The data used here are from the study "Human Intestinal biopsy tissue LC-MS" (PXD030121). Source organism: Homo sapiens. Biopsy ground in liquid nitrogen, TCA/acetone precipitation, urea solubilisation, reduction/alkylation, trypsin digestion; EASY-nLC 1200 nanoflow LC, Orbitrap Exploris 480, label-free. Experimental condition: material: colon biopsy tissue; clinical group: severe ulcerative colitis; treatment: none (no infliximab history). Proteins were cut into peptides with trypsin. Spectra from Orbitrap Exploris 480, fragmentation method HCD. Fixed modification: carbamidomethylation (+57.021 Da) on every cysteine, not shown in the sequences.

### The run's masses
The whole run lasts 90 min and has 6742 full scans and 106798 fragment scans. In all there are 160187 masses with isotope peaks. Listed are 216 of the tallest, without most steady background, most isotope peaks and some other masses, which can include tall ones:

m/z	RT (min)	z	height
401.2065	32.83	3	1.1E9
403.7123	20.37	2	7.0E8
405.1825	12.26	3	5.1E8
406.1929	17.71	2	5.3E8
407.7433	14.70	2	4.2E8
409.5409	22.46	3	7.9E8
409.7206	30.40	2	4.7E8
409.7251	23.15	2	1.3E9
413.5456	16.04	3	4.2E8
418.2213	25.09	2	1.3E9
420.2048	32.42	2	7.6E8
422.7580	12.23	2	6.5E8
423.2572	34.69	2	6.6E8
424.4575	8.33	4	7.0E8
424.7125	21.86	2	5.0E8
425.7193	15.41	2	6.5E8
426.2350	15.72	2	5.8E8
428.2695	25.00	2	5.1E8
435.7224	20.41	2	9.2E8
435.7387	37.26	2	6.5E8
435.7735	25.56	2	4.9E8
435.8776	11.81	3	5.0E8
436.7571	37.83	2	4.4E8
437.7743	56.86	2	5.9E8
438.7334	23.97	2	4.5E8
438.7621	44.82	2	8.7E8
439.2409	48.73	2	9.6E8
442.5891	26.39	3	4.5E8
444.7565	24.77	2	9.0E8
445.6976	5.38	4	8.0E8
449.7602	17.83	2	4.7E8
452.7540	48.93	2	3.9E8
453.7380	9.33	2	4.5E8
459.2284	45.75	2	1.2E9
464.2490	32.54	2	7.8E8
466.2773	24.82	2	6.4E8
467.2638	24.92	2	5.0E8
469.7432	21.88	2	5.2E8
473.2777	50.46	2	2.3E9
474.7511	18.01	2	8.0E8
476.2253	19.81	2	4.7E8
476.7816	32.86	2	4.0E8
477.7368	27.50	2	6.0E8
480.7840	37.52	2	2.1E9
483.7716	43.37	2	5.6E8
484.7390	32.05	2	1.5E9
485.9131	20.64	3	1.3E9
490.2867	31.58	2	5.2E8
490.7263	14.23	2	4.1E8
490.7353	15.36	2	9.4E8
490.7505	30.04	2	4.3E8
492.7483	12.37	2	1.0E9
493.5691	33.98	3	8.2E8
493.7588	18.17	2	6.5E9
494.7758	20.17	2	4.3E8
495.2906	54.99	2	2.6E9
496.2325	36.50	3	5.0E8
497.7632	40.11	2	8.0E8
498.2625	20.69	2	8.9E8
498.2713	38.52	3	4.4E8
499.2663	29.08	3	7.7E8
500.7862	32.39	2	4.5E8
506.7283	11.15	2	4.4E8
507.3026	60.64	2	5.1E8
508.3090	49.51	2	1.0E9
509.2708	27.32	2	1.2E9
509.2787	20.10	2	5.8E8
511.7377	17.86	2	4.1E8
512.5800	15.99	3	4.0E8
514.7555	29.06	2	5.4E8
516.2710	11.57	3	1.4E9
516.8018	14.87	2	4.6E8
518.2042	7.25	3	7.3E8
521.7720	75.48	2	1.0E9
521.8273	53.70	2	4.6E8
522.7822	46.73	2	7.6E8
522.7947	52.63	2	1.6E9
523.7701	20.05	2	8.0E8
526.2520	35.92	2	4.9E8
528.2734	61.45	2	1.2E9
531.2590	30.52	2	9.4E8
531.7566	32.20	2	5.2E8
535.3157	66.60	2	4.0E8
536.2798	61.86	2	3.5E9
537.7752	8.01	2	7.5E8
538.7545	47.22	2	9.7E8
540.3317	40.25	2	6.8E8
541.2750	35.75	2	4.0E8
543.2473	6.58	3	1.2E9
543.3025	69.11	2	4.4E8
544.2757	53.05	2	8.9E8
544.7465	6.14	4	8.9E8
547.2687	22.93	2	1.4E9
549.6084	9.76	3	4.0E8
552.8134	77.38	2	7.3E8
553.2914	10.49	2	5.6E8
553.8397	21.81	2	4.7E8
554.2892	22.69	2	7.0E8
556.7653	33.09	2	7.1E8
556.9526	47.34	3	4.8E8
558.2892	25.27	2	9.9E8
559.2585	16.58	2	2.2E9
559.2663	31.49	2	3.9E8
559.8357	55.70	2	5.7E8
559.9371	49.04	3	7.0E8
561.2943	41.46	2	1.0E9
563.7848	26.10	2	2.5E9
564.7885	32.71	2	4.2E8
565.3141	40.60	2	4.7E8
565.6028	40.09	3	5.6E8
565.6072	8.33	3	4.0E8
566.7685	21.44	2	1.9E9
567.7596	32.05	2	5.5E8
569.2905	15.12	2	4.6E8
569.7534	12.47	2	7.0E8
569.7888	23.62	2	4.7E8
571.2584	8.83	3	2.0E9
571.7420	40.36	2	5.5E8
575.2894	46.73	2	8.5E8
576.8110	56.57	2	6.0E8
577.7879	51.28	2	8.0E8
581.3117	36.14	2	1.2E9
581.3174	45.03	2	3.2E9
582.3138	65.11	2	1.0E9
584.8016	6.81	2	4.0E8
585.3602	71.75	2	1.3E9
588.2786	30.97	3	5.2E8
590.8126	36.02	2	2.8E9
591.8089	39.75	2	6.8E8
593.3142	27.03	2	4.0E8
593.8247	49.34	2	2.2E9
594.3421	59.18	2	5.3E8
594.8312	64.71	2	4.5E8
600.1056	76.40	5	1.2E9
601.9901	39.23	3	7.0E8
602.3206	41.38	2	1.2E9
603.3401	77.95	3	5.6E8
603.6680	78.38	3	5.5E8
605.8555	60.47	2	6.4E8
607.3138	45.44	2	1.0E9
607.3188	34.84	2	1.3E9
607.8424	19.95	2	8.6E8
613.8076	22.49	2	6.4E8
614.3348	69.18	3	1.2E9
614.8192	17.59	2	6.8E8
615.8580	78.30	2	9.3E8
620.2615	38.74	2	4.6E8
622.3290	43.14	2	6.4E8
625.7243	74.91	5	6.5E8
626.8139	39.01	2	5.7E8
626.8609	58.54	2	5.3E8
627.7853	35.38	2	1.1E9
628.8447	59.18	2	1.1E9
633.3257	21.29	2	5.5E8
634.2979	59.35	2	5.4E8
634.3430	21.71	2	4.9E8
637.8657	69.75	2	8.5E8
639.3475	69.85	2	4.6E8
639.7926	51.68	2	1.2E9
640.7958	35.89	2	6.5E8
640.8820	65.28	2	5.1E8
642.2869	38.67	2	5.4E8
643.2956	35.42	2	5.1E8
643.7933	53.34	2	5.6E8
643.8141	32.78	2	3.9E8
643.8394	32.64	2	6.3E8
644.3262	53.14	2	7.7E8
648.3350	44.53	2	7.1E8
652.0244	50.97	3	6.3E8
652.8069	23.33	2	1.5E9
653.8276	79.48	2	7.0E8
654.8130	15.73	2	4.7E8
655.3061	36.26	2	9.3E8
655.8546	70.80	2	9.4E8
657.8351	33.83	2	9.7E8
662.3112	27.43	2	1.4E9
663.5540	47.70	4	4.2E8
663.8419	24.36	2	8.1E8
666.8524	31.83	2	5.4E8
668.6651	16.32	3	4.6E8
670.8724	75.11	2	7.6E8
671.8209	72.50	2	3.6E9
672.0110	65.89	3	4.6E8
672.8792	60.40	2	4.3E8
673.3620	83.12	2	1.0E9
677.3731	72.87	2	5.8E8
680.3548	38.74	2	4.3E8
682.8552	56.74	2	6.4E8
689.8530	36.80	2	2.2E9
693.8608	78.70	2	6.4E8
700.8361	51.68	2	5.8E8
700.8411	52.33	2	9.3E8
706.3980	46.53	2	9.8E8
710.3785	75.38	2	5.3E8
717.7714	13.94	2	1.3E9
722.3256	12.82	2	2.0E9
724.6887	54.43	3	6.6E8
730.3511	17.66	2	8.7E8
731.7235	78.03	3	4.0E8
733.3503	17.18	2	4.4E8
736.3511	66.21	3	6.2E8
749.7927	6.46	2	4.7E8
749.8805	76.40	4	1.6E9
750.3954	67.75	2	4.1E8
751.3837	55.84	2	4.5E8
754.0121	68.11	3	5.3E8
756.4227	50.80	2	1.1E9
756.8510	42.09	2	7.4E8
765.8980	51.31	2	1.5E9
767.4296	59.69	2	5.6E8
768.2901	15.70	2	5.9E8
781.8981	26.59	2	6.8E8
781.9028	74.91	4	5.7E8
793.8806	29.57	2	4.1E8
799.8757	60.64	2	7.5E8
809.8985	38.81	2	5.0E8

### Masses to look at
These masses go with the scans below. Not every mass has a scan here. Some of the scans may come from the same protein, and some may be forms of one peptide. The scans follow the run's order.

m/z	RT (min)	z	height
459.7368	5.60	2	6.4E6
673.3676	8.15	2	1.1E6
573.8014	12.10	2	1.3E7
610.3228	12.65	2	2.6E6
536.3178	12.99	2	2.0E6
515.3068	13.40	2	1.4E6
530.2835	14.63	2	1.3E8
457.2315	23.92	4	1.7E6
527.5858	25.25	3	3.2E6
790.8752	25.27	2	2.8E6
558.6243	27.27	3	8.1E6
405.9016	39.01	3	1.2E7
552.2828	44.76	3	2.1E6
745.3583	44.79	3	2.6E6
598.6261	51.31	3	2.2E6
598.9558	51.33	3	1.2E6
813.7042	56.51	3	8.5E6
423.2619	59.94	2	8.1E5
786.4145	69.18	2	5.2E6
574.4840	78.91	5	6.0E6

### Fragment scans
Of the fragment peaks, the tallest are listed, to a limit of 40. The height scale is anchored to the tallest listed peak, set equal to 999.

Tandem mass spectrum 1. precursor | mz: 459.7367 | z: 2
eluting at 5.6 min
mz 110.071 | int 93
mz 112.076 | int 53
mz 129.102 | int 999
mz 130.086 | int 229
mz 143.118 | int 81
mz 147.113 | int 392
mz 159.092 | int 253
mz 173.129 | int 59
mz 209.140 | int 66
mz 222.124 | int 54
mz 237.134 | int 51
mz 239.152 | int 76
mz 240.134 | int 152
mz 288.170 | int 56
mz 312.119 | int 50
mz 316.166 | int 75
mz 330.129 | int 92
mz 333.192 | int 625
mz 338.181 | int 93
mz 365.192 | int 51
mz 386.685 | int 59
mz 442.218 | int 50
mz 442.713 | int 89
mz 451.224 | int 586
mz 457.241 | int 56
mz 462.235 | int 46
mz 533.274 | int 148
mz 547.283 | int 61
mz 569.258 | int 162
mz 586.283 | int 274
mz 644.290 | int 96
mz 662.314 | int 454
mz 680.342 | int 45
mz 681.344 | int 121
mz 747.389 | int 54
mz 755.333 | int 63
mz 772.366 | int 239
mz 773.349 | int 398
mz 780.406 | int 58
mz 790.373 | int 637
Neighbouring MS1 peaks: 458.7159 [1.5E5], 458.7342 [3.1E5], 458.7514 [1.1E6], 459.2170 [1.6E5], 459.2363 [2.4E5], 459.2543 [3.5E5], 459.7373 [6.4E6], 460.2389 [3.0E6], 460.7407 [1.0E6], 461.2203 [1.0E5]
Ion assignments: y1-H2O at 129.102; y1-NH3 at 130.086; y1 at 147.113; imm. W at 159.092; b2-H2O at 239.152; b2-NH3 at 240.134; internal EAE-H2O at 312.119; y2-NH3 at 316.166; internal EAE at 330.129; y2 at 333.192; b6^2 at 386.685; precursor-NH3^2 at 451.224; b4 at 457.241; y3 at 462.235; y4 at 533.274; b5-NH3 at 569.258; b5 at 586.283; y5 at 662.314; b6-NH3 at 755.333; b6 at 772.366; y6-NH3 at 773.349; y6 at 790.373
Best hit: KQEAEWK [firm, 99%]

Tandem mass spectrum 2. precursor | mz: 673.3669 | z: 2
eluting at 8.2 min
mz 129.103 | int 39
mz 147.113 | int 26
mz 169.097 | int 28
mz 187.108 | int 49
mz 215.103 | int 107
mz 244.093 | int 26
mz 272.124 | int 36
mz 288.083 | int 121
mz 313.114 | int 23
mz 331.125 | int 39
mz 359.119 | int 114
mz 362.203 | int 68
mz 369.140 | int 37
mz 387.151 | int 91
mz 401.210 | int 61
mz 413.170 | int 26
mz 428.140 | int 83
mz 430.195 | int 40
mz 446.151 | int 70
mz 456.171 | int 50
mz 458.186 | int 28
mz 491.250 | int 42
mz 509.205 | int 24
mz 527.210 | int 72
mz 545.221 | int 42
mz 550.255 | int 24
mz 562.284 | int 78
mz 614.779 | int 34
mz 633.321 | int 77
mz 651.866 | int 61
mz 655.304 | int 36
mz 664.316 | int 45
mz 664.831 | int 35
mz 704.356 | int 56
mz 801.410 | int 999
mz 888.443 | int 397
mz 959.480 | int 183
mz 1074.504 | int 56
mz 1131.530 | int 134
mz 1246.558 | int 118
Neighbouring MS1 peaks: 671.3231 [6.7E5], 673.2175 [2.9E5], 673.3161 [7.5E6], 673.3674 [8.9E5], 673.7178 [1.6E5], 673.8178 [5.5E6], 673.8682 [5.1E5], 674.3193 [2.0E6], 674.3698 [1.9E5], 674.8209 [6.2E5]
Ion assignments: none made
Best hit: KAMEAVAAQGKAK(carb) [speculative, 15%] or KAMEAVAAQGK(carb)AK [speculative, 5%] or K(carb)AMEAVAAQGKAK [speculative, 5%] or another sequence or form [fair, 75%]
Same sequence; the site is what is uncertain.

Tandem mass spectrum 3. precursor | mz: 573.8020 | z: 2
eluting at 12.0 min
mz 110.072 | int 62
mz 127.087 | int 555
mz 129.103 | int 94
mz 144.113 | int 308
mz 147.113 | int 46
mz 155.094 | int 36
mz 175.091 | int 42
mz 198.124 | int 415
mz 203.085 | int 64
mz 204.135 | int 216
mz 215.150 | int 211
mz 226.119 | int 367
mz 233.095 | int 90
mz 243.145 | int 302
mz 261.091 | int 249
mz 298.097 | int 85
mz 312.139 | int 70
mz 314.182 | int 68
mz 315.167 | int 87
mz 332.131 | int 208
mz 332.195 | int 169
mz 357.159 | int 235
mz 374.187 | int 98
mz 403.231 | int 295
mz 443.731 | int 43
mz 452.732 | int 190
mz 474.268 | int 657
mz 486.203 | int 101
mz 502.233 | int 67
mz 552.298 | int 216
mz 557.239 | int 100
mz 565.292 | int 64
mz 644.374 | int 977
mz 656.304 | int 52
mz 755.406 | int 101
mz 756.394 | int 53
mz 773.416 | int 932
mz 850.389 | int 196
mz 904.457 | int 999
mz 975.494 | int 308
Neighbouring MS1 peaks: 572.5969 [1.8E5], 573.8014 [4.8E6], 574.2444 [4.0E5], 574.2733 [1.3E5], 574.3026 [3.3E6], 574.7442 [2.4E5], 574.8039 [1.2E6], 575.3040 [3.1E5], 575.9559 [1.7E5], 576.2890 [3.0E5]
Ion assignments: y1-H2O at 129.103; a1 at 144.113; y1 at 147.113; internal AM-CO at 175.091; internal AM at 203.085; y2 at 204.135; a2 at 215.150; b2-NH3 at 226.119; internal ME-CO at 233.095; b2 at 243.145; internal ME at 261.091; y3-H2O at 314.182; y3-NH3 at 315.167; internal AME at 332.131; y3 at 332.195; b3-NH3 at 357.159; b3 at 374.187; y4 at 403.231; y9-H2O^2 at 443.731; y9^2 at 452.732; y5 at 474.268; b4-NH3 at 486.203; b5-NH3 at 557.239; precursor-NH3^2 at 565.292; y7 at 644.374; b6-NH3 at 656.304; y8-H2O at 755.406; y8-NH3 at 756.394; y8 at 773.416; y9 at 904.457; y10 at 975.494
Best hit: K(carb)AMEAVAAQGK [fair, 80%] or (carb)-KAMEAVAAQGK [speculative, 10%]
Same sequence; the site is what is uncertain.

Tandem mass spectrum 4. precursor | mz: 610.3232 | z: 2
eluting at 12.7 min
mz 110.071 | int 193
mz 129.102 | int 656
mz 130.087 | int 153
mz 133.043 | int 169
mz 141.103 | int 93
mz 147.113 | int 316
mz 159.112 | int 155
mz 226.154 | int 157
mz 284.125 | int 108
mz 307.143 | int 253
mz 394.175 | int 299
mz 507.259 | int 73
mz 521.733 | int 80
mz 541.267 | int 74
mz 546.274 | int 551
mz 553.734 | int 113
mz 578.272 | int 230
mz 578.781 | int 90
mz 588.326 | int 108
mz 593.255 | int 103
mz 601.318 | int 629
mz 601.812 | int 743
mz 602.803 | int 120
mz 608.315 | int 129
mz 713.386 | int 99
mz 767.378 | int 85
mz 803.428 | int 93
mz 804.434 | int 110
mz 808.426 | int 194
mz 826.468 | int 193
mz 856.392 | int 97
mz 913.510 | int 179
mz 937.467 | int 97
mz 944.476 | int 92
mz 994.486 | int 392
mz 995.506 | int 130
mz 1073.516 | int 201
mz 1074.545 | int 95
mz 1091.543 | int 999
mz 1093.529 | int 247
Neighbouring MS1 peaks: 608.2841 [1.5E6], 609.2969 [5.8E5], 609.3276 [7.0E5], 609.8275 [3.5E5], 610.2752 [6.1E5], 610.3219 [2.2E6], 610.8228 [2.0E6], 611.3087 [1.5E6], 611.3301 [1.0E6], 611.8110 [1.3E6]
Ion assignments: y1-H2O at 129.102; y1-NH3 at 130.087; imm. C(cam) at 133.043; y1 at 147.113; b2 at 226.154; y2 at 307.143; y3 at 394.175; y10^2 at 546.274; precursor-H2O^2 at 601.318; precursor-NH3^2 at 601.812; b8 at 826.468; b9 at 913.510; y8 at 937.467; y9 at 994.486; b10 at 1073.516; y10-NH3 at 1074.545; y10 at 1091.543
Best hit: KPGSSVK(carb)VSCK [good, 85%] or another sequence or form [speculative, 15%]

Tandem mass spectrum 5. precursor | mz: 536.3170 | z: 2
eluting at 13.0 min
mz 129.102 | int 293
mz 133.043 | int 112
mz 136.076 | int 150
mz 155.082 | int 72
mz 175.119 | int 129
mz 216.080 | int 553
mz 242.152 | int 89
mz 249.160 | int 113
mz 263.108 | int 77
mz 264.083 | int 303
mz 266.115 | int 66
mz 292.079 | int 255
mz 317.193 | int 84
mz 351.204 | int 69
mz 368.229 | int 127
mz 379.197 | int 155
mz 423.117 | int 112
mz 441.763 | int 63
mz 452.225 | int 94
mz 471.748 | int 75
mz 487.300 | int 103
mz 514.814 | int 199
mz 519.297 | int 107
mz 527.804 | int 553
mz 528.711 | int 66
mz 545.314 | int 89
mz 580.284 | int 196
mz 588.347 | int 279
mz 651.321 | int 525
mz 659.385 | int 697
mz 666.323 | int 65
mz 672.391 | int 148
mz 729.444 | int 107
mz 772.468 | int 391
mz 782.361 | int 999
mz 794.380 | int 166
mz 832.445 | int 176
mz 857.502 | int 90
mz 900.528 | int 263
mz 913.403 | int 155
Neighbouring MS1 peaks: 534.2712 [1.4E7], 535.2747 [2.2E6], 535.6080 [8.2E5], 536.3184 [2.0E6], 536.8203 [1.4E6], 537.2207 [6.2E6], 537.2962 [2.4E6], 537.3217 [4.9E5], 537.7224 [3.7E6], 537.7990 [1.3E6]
Ion assignments: y1 at 175.119; precursor-NH3^2 at 527.804; y4 at 545.314; y6 at 729.444; y7 at 857.502
Best hit: LTQAIQK(carb)AR [tentative, 40%] or another sequence or form [tentative, 60%]

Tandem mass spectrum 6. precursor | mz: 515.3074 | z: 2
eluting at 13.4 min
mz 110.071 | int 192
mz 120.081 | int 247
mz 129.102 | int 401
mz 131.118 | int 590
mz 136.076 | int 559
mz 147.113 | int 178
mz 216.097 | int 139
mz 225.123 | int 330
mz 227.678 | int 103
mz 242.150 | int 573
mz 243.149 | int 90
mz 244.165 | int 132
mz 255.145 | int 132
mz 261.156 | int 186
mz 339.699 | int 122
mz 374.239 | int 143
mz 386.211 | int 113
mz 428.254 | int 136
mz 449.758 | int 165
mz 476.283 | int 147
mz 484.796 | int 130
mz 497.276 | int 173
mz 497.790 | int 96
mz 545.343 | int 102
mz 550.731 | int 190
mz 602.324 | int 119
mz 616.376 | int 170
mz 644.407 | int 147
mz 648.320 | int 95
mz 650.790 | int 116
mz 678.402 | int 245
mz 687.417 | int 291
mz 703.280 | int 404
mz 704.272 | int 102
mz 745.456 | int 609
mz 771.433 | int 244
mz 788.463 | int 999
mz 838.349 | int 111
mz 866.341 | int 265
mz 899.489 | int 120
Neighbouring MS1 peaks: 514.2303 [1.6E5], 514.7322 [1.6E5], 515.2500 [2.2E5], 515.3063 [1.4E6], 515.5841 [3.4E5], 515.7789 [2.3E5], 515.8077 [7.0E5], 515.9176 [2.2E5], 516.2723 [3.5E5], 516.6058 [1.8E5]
Ion assignments: y1-H2O at 129.102; y1 at 147.113; b2-NH3 at 225.123; b2 at 242.150; y2 at 261.156; y3 at 374.239; y8-H2O^2 at 449.758; y4 at 545.343; y5 at 616.376; y6 at 687.417; y7-NH3 at 771.433; y7 at 788.463; y8-NH3 at 899.489
Best hit: LQTAAK(carb)LNK [good, 90%]

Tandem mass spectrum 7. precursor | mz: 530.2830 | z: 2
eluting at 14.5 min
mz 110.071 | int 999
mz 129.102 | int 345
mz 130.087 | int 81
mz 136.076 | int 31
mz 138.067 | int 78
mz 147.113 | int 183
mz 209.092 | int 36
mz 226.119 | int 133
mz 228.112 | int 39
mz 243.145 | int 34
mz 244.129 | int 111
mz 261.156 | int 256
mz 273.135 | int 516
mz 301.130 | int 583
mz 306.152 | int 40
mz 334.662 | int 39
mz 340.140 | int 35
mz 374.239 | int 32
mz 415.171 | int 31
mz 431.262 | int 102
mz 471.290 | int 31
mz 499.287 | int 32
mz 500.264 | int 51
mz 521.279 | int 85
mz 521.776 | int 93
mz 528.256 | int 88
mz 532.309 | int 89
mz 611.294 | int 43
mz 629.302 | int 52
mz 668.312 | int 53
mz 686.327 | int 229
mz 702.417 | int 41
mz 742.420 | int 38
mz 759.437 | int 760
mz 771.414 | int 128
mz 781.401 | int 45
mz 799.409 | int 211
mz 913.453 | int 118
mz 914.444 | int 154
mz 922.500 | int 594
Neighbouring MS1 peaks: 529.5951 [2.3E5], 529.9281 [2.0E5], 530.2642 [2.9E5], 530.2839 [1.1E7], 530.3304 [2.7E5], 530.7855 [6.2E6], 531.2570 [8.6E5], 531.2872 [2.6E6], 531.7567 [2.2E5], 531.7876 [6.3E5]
Ion assignments: imm. H at 110.071; y1-H2O at 129.102; y1-NH3 at 130.087; imm. Y at 136.076; y1 at 147.113; y2-H2O at 243.145; y2-NH3 at 244.129; y2 at 261.156; a2 at 273.135; b2 at 301.130; b6-H2O^2 at 306.152; b7-H2O^2 at 334.662; b3-H2O at 340.140; y3 at 374.239; b4 at 415.171; y4 at 431.262; a5 at 500.264; precursor-H2O^2 at 521.279; precursor-H2O^2 M+1 at 521.776; b5 at 528.256; y5 at 532.309; b6-H2O at 611.294; b6 at 629.302; b7-H2O at 668.312; b7 at 686.327; y7 at 702.417; y8 at 759.437; a8 at 771.414; b8-H2O at 781.401; b8 at 799.409; b9 at 913.453; y9 at 922.500
Best hit: HYGGLTGLNK [firm, 99%]

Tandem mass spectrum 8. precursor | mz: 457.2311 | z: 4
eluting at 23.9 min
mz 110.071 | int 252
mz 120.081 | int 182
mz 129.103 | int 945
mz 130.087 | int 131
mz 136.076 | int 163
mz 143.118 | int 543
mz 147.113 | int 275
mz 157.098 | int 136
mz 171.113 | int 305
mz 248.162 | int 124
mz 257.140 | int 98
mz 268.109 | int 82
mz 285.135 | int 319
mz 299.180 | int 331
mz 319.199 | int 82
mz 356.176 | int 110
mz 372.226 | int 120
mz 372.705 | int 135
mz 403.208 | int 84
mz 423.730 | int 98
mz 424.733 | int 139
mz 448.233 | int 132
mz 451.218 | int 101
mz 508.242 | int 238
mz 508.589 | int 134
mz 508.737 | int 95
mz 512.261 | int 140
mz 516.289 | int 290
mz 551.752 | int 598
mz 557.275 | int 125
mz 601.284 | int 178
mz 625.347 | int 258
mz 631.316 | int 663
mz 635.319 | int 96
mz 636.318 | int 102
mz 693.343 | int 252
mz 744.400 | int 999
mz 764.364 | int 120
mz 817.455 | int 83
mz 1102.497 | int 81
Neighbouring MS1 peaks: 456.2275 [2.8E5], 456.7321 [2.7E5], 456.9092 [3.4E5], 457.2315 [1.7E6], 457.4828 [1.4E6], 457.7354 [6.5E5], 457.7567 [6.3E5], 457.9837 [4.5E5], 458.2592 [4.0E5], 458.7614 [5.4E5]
Ion assignments: imm. H at 110.071; imm. F at 120.081; a2 at 129.103; y1-NH3 at 130.087; internal VA-CO at 143.118; y1 at 147.113; b2 at 157.098; internal VA at 171.113; y2 at 248.162; internal FH-CO at 257.140; internal FH at 285.135; y3 at 319.199; y8^2 at 451.218; y10^2 at 508.242; b5 at 512.261; y11^2 at 551.752; y16^3 at 557.275; y12^2 at 601.284; b6 at 625.347; y6 at 635.319; y14^2 at 693.343; y7 at 764.364; y11 at 1102.497
Best hit: GVFHAIVSGGHECGVATK [firm, 99%]

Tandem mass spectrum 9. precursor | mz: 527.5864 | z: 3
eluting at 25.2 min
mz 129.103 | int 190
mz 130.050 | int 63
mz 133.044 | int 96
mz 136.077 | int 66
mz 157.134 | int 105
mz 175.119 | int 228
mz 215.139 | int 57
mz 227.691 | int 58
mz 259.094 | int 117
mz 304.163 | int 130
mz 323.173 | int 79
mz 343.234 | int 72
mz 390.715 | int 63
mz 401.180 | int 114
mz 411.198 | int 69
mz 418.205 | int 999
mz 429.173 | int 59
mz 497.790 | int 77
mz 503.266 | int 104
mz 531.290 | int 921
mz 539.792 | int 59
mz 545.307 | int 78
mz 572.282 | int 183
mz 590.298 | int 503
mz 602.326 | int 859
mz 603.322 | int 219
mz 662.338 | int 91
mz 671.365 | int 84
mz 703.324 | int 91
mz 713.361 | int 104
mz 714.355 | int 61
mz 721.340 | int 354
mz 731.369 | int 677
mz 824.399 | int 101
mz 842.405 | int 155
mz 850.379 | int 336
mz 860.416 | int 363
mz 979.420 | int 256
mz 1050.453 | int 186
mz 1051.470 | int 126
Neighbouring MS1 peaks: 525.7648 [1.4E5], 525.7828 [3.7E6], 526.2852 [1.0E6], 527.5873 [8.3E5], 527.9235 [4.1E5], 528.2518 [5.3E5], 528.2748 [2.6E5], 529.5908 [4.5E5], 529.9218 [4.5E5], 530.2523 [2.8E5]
Ion assignments: imm. C(cam) at 133.044; y1 at 175.119; internal TL at 215.139; internal EE at 259.094; y2 at 304.163; b3 at 343.234; y3-NH3 at 401.180; y3 at 418.205; b4 at 503.266; y4 at 531.290; b5-H2O at 572.282; b5 at 590.298; y5 at 602.326; b6-H2O at 703.324; y6-H2O at 713.361; b6 at 721.340; y6 at 731.369; y7-H2O at 842.405; b7 at 850.379; y7 at 860.416; b8 at 979.420; b9 at 1050.453
Best hit: KTLCSMEEAINER [firm, 99%]

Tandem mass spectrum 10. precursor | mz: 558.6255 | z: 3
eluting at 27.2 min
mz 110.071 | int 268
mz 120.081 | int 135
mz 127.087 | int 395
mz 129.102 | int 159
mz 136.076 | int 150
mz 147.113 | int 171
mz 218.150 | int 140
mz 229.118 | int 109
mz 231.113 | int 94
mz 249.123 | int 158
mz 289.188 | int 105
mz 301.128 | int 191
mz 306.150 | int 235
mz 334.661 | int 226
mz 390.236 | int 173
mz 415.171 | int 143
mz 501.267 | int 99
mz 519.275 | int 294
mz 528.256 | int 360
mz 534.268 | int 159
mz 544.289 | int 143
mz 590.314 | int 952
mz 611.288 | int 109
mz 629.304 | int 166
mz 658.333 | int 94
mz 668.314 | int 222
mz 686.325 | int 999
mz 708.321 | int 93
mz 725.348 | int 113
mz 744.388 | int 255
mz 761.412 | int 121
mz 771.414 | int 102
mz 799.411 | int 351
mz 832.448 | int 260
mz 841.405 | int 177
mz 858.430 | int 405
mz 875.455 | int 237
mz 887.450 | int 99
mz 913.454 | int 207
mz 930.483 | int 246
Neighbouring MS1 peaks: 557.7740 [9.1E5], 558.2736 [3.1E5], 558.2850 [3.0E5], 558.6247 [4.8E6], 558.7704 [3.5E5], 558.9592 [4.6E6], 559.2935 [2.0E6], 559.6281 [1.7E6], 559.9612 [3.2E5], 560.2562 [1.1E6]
Against scan 7, the neutral mass is about 614.30 Da heavier. Recurring here: scan 7's b2, b4, b5, b6, b7, b8, b9 and y1. Shifted by that mass: scan 7's y2 to 875.455 (y8 here).
Ion assignments: imm. H at 110.071; y1-H2O at 129.102; imm. Y at 136.076; y1 at 147.113; y2 at 218.150; y3 at 289.188; b2 at 301.128; b6-H2O^2 at 306.150; b7-H2O^2 at 334.661; y4 at 390.236; b4 at 415.171; y5-H2O at 501.267; y5 at 519.275; b5 at 528.256; b10-NH3^2 at 534.268; y6 at 590.314; b6-H2O at 611.288; b6 at 629.304; a7 at 658.333; b7-H2O at 668.314; b7 at 686.325; y7-NH3 at 744.388; y7 at 761.412; a8 at 771.414; b8 at 799.411; y8-NH3 at 858.430; y8 at 875.455; b9 at 913.454
Best hit: HYGGLTGLNK(carb)AETAAK [good, 90%]

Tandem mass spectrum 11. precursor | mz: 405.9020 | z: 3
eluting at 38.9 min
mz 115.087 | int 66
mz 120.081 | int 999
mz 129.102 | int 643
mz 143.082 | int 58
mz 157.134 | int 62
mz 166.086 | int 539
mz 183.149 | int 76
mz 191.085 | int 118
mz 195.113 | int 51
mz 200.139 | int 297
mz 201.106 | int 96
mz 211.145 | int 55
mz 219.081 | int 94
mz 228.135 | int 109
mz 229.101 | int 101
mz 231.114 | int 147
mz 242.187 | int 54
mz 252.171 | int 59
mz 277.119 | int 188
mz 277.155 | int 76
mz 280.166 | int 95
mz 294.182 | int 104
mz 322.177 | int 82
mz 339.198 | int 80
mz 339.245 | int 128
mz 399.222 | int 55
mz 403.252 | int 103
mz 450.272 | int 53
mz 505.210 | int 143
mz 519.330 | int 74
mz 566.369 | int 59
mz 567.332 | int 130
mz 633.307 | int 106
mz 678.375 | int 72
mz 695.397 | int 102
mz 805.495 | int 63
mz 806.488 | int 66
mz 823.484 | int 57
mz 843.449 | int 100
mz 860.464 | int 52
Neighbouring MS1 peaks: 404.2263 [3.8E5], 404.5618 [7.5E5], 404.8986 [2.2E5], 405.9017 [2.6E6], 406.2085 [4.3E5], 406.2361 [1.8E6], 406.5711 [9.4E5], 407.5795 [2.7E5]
Ion assignments: imm. F at 120.081; y1 at 166.086; internal PI-CO at 183.149; a2 at 200.139; internal PM-CO at 201.106; internal PI at 211.145; b2 at 228.135; internal PM at 229.101; internal LK at 242.187; y2-NH3 at 277.119; b3-NH3 at 339.198; y4-NH3 at 505.210; b5 at 566.369; internal PIKPM at 567.332; y5-NH3 at 633.307; y7-NH3 at 843.449; y7 at 860.464
Best hit: NLKPIKPMQF [fair, 75%] or another sequence or form [speculative, 25%]

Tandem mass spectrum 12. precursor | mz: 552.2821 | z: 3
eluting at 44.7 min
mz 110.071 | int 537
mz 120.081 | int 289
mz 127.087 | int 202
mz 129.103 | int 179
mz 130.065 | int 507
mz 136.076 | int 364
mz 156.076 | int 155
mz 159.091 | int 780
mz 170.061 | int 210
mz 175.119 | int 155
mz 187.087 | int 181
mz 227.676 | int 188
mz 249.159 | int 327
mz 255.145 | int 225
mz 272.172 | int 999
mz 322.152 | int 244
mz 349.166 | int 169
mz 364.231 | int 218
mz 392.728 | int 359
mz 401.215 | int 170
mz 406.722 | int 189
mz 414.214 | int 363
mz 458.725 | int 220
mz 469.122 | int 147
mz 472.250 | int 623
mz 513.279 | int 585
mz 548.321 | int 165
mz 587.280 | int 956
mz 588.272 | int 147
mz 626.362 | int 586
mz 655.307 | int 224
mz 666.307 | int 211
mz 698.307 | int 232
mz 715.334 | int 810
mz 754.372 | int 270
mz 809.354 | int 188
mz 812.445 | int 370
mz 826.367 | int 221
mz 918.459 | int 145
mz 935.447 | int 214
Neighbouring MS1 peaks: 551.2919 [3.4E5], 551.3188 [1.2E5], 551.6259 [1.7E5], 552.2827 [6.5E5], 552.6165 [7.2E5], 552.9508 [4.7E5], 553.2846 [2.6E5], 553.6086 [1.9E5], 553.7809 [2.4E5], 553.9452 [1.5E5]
Ion assignments: imm. H at 110.071; imm. Y at 136.076; imm. W at 159.091; y1 at 175.119; a2 at 249.159; y2-NH3 at 255.145; y2 at 272.172; y6-H2O^2 at 349.166; y3 at 401.215; b6^2 at 406.722; b3 at 414.214; y4 at 472.250; b4 at 513.279; y5 at 587.280; b5 at 626.362; y6-NH3 at 698.307; y6 at 715.334; b6 at 812.445; y7-NH3 at 826.367
Best hit: YLHVLWQQDAEPR [firm, 99%]

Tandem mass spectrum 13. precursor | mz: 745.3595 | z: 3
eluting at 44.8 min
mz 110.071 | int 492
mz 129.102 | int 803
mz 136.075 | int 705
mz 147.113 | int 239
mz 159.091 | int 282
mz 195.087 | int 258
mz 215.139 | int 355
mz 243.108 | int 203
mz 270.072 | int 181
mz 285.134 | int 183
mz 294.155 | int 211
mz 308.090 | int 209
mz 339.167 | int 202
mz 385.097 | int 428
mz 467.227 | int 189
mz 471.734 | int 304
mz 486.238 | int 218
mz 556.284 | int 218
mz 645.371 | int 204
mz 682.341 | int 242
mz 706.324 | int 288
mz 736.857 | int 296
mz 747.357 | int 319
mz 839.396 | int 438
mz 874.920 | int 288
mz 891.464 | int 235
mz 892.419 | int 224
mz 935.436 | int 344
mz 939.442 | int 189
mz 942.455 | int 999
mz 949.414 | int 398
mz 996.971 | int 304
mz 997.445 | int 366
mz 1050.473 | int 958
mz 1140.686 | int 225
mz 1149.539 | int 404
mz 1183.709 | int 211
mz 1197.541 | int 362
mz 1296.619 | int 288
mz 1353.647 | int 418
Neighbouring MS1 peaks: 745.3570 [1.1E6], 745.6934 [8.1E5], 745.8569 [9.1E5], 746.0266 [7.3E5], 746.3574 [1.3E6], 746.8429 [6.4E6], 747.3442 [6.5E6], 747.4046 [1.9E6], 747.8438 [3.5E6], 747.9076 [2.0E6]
Ion assignments: imm. H at 110.071; imm. Y at 136.075; imm. W at 159.091; a2 at 215.139; internal NQ at 243.108; b3-H2O at 339.167; b4-H2O at 467.227; y4 at 486.238; y12^2 at 682.341; y6 at 706.324; y15^2 at 839.396; y16^2 at 874.920; y8 at 949.414; y9 at 1050.473; y10 at 1149.539
Best hit: ELNQAGQETLVTGWGYHSSR isolated at M+1 [good, 90%]

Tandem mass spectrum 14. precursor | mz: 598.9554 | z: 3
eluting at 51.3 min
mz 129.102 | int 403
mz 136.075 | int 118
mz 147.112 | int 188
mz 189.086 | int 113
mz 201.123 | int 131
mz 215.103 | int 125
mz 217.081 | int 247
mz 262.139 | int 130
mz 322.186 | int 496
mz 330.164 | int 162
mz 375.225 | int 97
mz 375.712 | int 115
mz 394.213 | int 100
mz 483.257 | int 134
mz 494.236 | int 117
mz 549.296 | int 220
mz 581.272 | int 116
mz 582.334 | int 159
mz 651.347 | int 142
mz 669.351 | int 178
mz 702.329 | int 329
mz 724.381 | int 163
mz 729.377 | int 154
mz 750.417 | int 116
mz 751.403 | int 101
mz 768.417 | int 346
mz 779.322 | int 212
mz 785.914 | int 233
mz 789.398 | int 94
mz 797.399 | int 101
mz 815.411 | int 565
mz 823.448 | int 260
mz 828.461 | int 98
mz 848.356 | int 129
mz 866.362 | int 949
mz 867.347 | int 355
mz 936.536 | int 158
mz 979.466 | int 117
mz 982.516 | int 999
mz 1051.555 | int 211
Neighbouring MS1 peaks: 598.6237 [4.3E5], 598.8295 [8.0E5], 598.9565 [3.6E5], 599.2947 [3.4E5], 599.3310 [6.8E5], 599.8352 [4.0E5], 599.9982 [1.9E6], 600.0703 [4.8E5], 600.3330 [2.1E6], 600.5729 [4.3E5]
Ion assignments: y1-H2O at 129.102; y1 at 147.112; y3^2 at 189.086; y2 at 262.139; b4 at 494.236; y7-H2O at 797.399; y7 at 815.411; b7-H2O at 848.356; b7 at 866.362
Best hit: KSMFNEELDLPIDDK isolated at M+1 [fair, 75%] or KSMFN(deam)EELDLPIDDK [speculative, 15%]
Deamidation and a 13C precursor both add about 1 Da.

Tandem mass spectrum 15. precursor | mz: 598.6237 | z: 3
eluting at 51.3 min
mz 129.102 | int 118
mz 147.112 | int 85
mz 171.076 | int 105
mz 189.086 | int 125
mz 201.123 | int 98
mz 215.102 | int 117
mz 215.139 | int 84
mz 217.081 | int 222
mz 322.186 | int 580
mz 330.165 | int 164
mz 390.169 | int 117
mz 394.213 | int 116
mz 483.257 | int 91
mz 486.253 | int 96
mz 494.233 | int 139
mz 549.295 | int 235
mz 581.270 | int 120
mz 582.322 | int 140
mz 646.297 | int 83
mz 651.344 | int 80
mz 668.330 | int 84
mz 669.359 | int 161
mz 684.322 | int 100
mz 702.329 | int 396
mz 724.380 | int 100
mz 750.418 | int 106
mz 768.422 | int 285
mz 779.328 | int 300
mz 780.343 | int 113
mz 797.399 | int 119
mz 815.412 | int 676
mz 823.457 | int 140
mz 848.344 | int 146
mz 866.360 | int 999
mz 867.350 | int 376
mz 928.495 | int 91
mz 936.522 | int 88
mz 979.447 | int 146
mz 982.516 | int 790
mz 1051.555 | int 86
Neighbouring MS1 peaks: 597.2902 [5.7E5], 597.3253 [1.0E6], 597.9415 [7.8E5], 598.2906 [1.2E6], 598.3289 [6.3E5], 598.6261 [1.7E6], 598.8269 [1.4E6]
Ion assignments: y1-H2O at 129.102; y1 at 147.112; y3^2 at 189.086; y7-H2O at 797.399; y7 at 815.412; b7 at 866.360; y8 at 928.495; b8 at 979.447
Best hit: KSMFNEELDLPIDDK [fair, 65%] or another sequence or form [speculative, 35%]

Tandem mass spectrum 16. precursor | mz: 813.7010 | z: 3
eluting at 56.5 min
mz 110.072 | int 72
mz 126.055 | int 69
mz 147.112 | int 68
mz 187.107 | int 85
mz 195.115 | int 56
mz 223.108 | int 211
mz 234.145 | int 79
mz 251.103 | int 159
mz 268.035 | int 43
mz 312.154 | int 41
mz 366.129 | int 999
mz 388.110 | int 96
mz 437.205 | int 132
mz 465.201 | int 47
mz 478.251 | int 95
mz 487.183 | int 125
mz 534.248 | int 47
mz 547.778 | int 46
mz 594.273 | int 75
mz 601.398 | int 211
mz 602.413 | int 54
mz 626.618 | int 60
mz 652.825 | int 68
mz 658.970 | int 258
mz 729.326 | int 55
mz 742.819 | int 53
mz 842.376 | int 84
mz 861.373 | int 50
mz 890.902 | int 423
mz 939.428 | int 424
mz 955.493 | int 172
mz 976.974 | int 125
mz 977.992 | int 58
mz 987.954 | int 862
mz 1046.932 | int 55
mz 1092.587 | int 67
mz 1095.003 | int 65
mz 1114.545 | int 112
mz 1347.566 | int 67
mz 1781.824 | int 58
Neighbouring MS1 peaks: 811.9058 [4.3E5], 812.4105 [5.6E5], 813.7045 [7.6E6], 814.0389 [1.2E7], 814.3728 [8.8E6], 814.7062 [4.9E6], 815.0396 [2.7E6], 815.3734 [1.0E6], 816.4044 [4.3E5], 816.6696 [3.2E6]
Ion assignments: imm. H at 110.072; y1 at 147.112; internal PP at 195.115; a2 at 223.108; y2 at 234.145; b2 at 251.103; internal DVP at 312.154; b3 at 366.129; a4 at 437.205; b4 at 465.201; y8^2 at 478.251; y11^2 at 652.825; b13^2 at 742.819; y14^2 at 842.376; y15^2 at 890.902; y16^2 at 939.428; y8 at 955.493; y17^2 at 987.954; b18^2 at 1046.932; y19^2 at 1095.003; b12 at 1347.566
Best hit: SYDVPPPPMEPDHPFYSNISK plus a sodium ion in place of a proton (+21.982 Da), site not determined [good, 90%]

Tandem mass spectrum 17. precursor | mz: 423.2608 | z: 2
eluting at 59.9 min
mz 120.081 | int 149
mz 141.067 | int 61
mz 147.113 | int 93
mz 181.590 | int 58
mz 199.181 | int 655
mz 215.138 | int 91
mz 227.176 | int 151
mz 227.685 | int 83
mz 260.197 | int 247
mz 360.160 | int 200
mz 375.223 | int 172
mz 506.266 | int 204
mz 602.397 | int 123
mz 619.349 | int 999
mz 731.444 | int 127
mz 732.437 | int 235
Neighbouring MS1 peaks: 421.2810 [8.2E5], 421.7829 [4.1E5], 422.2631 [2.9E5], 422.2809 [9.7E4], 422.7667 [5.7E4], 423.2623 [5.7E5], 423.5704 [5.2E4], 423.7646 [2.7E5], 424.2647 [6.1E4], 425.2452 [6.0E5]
Ion assignments: y1 at 147.113; a2 at 199.181; b2 at 227.176; y2 at 260.197; internal LMD at 360.160; y3 at 375.223; y4 at 506.266; y5 at 619.349; y6 at 732.437
Best hit: LILMDLK [firm, 99%]

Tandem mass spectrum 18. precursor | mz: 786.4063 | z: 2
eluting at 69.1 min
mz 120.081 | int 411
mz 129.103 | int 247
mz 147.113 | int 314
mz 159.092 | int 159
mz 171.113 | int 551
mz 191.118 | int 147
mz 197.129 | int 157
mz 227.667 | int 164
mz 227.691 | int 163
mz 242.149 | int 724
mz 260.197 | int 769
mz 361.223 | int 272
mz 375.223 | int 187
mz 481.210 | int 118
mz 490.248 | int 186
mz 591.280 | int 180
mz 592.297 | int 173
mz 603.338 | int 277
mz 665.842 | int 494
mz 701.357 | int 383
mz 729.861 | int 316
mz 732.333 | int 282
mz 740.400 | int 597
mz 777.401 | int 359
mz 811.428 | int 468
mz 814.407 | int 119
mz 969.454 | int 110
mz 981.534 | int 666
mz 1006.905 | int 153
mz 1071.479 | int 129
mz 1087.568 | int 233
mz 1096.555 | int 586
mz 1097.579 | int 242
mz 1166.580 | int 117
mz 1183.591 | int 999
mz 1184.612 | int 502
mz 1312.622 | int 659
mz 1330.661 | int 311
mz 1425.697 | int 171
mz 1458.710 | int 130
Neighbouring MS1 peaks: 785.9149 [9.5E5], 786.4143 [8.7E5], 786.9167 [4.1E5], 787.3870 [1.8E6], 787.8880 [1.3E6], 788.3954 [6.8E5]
Ion assignments: none made
Best hit: no reliable match

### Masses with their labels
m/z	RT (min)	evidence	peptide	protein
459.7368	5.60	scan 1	KQEAEWK	CLTA
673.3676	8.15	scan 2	KAMEAVAAQGKAK(carb) (only a guess)	PGAM1 (or a close relative), if the peptide is right
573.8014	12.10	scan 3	K(carb)AMEAVAAQGK (site uncertain)	PGAM1 (or a close relative)
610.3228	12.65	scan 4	KPGSSVK(carb)VSCK	IGHV1-69D (or a close relative)
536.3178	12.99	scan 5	LTQAIQK(carb)AR (only a guess)	MRPS18B, if the peptide is right
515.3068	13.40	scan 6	LQTAAK(carb)LNK	GZMK
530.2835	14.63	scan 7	HYGGLTGLNK	PGAM1 (or a close relative)
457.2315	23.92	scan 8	GVFHAIVSGGHECGVATK	GZMK
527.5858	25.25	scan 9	KTLCSMEEAINER	RETN
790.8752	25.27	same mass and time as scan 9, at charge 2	KTLCSMEEAINER	RETN
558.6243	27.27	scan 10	HYGGLTGLNK(carb)AETAAK	PGAM1 (or a close relative)
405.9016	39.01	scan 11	NLKPIKPMQF (uncertain)	PGAM1 (or a close relative), if the peptide is right
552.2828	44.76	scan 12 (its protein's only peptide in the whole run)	YLHVLWQQDAEPR	ANKRD54 (rests on one peptide)
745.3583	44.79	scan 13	ELNQAGQETLVTGWGYHSSR isolated at M+1	-
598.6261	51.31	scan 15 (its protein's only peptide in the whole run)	KSMFNEELDLPIDDK (uncertain)	KMT2C, if the peptide is right (rests on one peptide)
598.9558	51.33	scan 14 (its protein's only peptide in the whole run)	KSMFNEELDLPIDDK isolated at M+1 (uncertain)	KMT2C (rests on one peptide)
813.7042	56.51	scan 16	SYDVPPPPMEPDHPFYSNISK + a sodium ion in place of a proton (+21.982 Da) (site open)	PGAM1 (or a close relative)
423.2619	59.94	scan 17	LILMDLK	MSTO1
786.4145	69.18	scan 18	unlabelled	-
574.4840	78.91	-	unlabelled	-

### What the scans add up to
- Scans 3, 7, 10 and 16: 4 peptides of Phosphoglycerate mutase 1 (PGAM1, P18669). These scans cover residues 91-106, 118-138 and 241-251 of its 254 residues. Each could also come from a close relative. Scans 2 and 11 may belong here too.
- Scans 6 and 8: 2 peptides of Granzyme K (GZMK, P49863). These scans cover residues 122-130 and 222-239 of its 264 residues.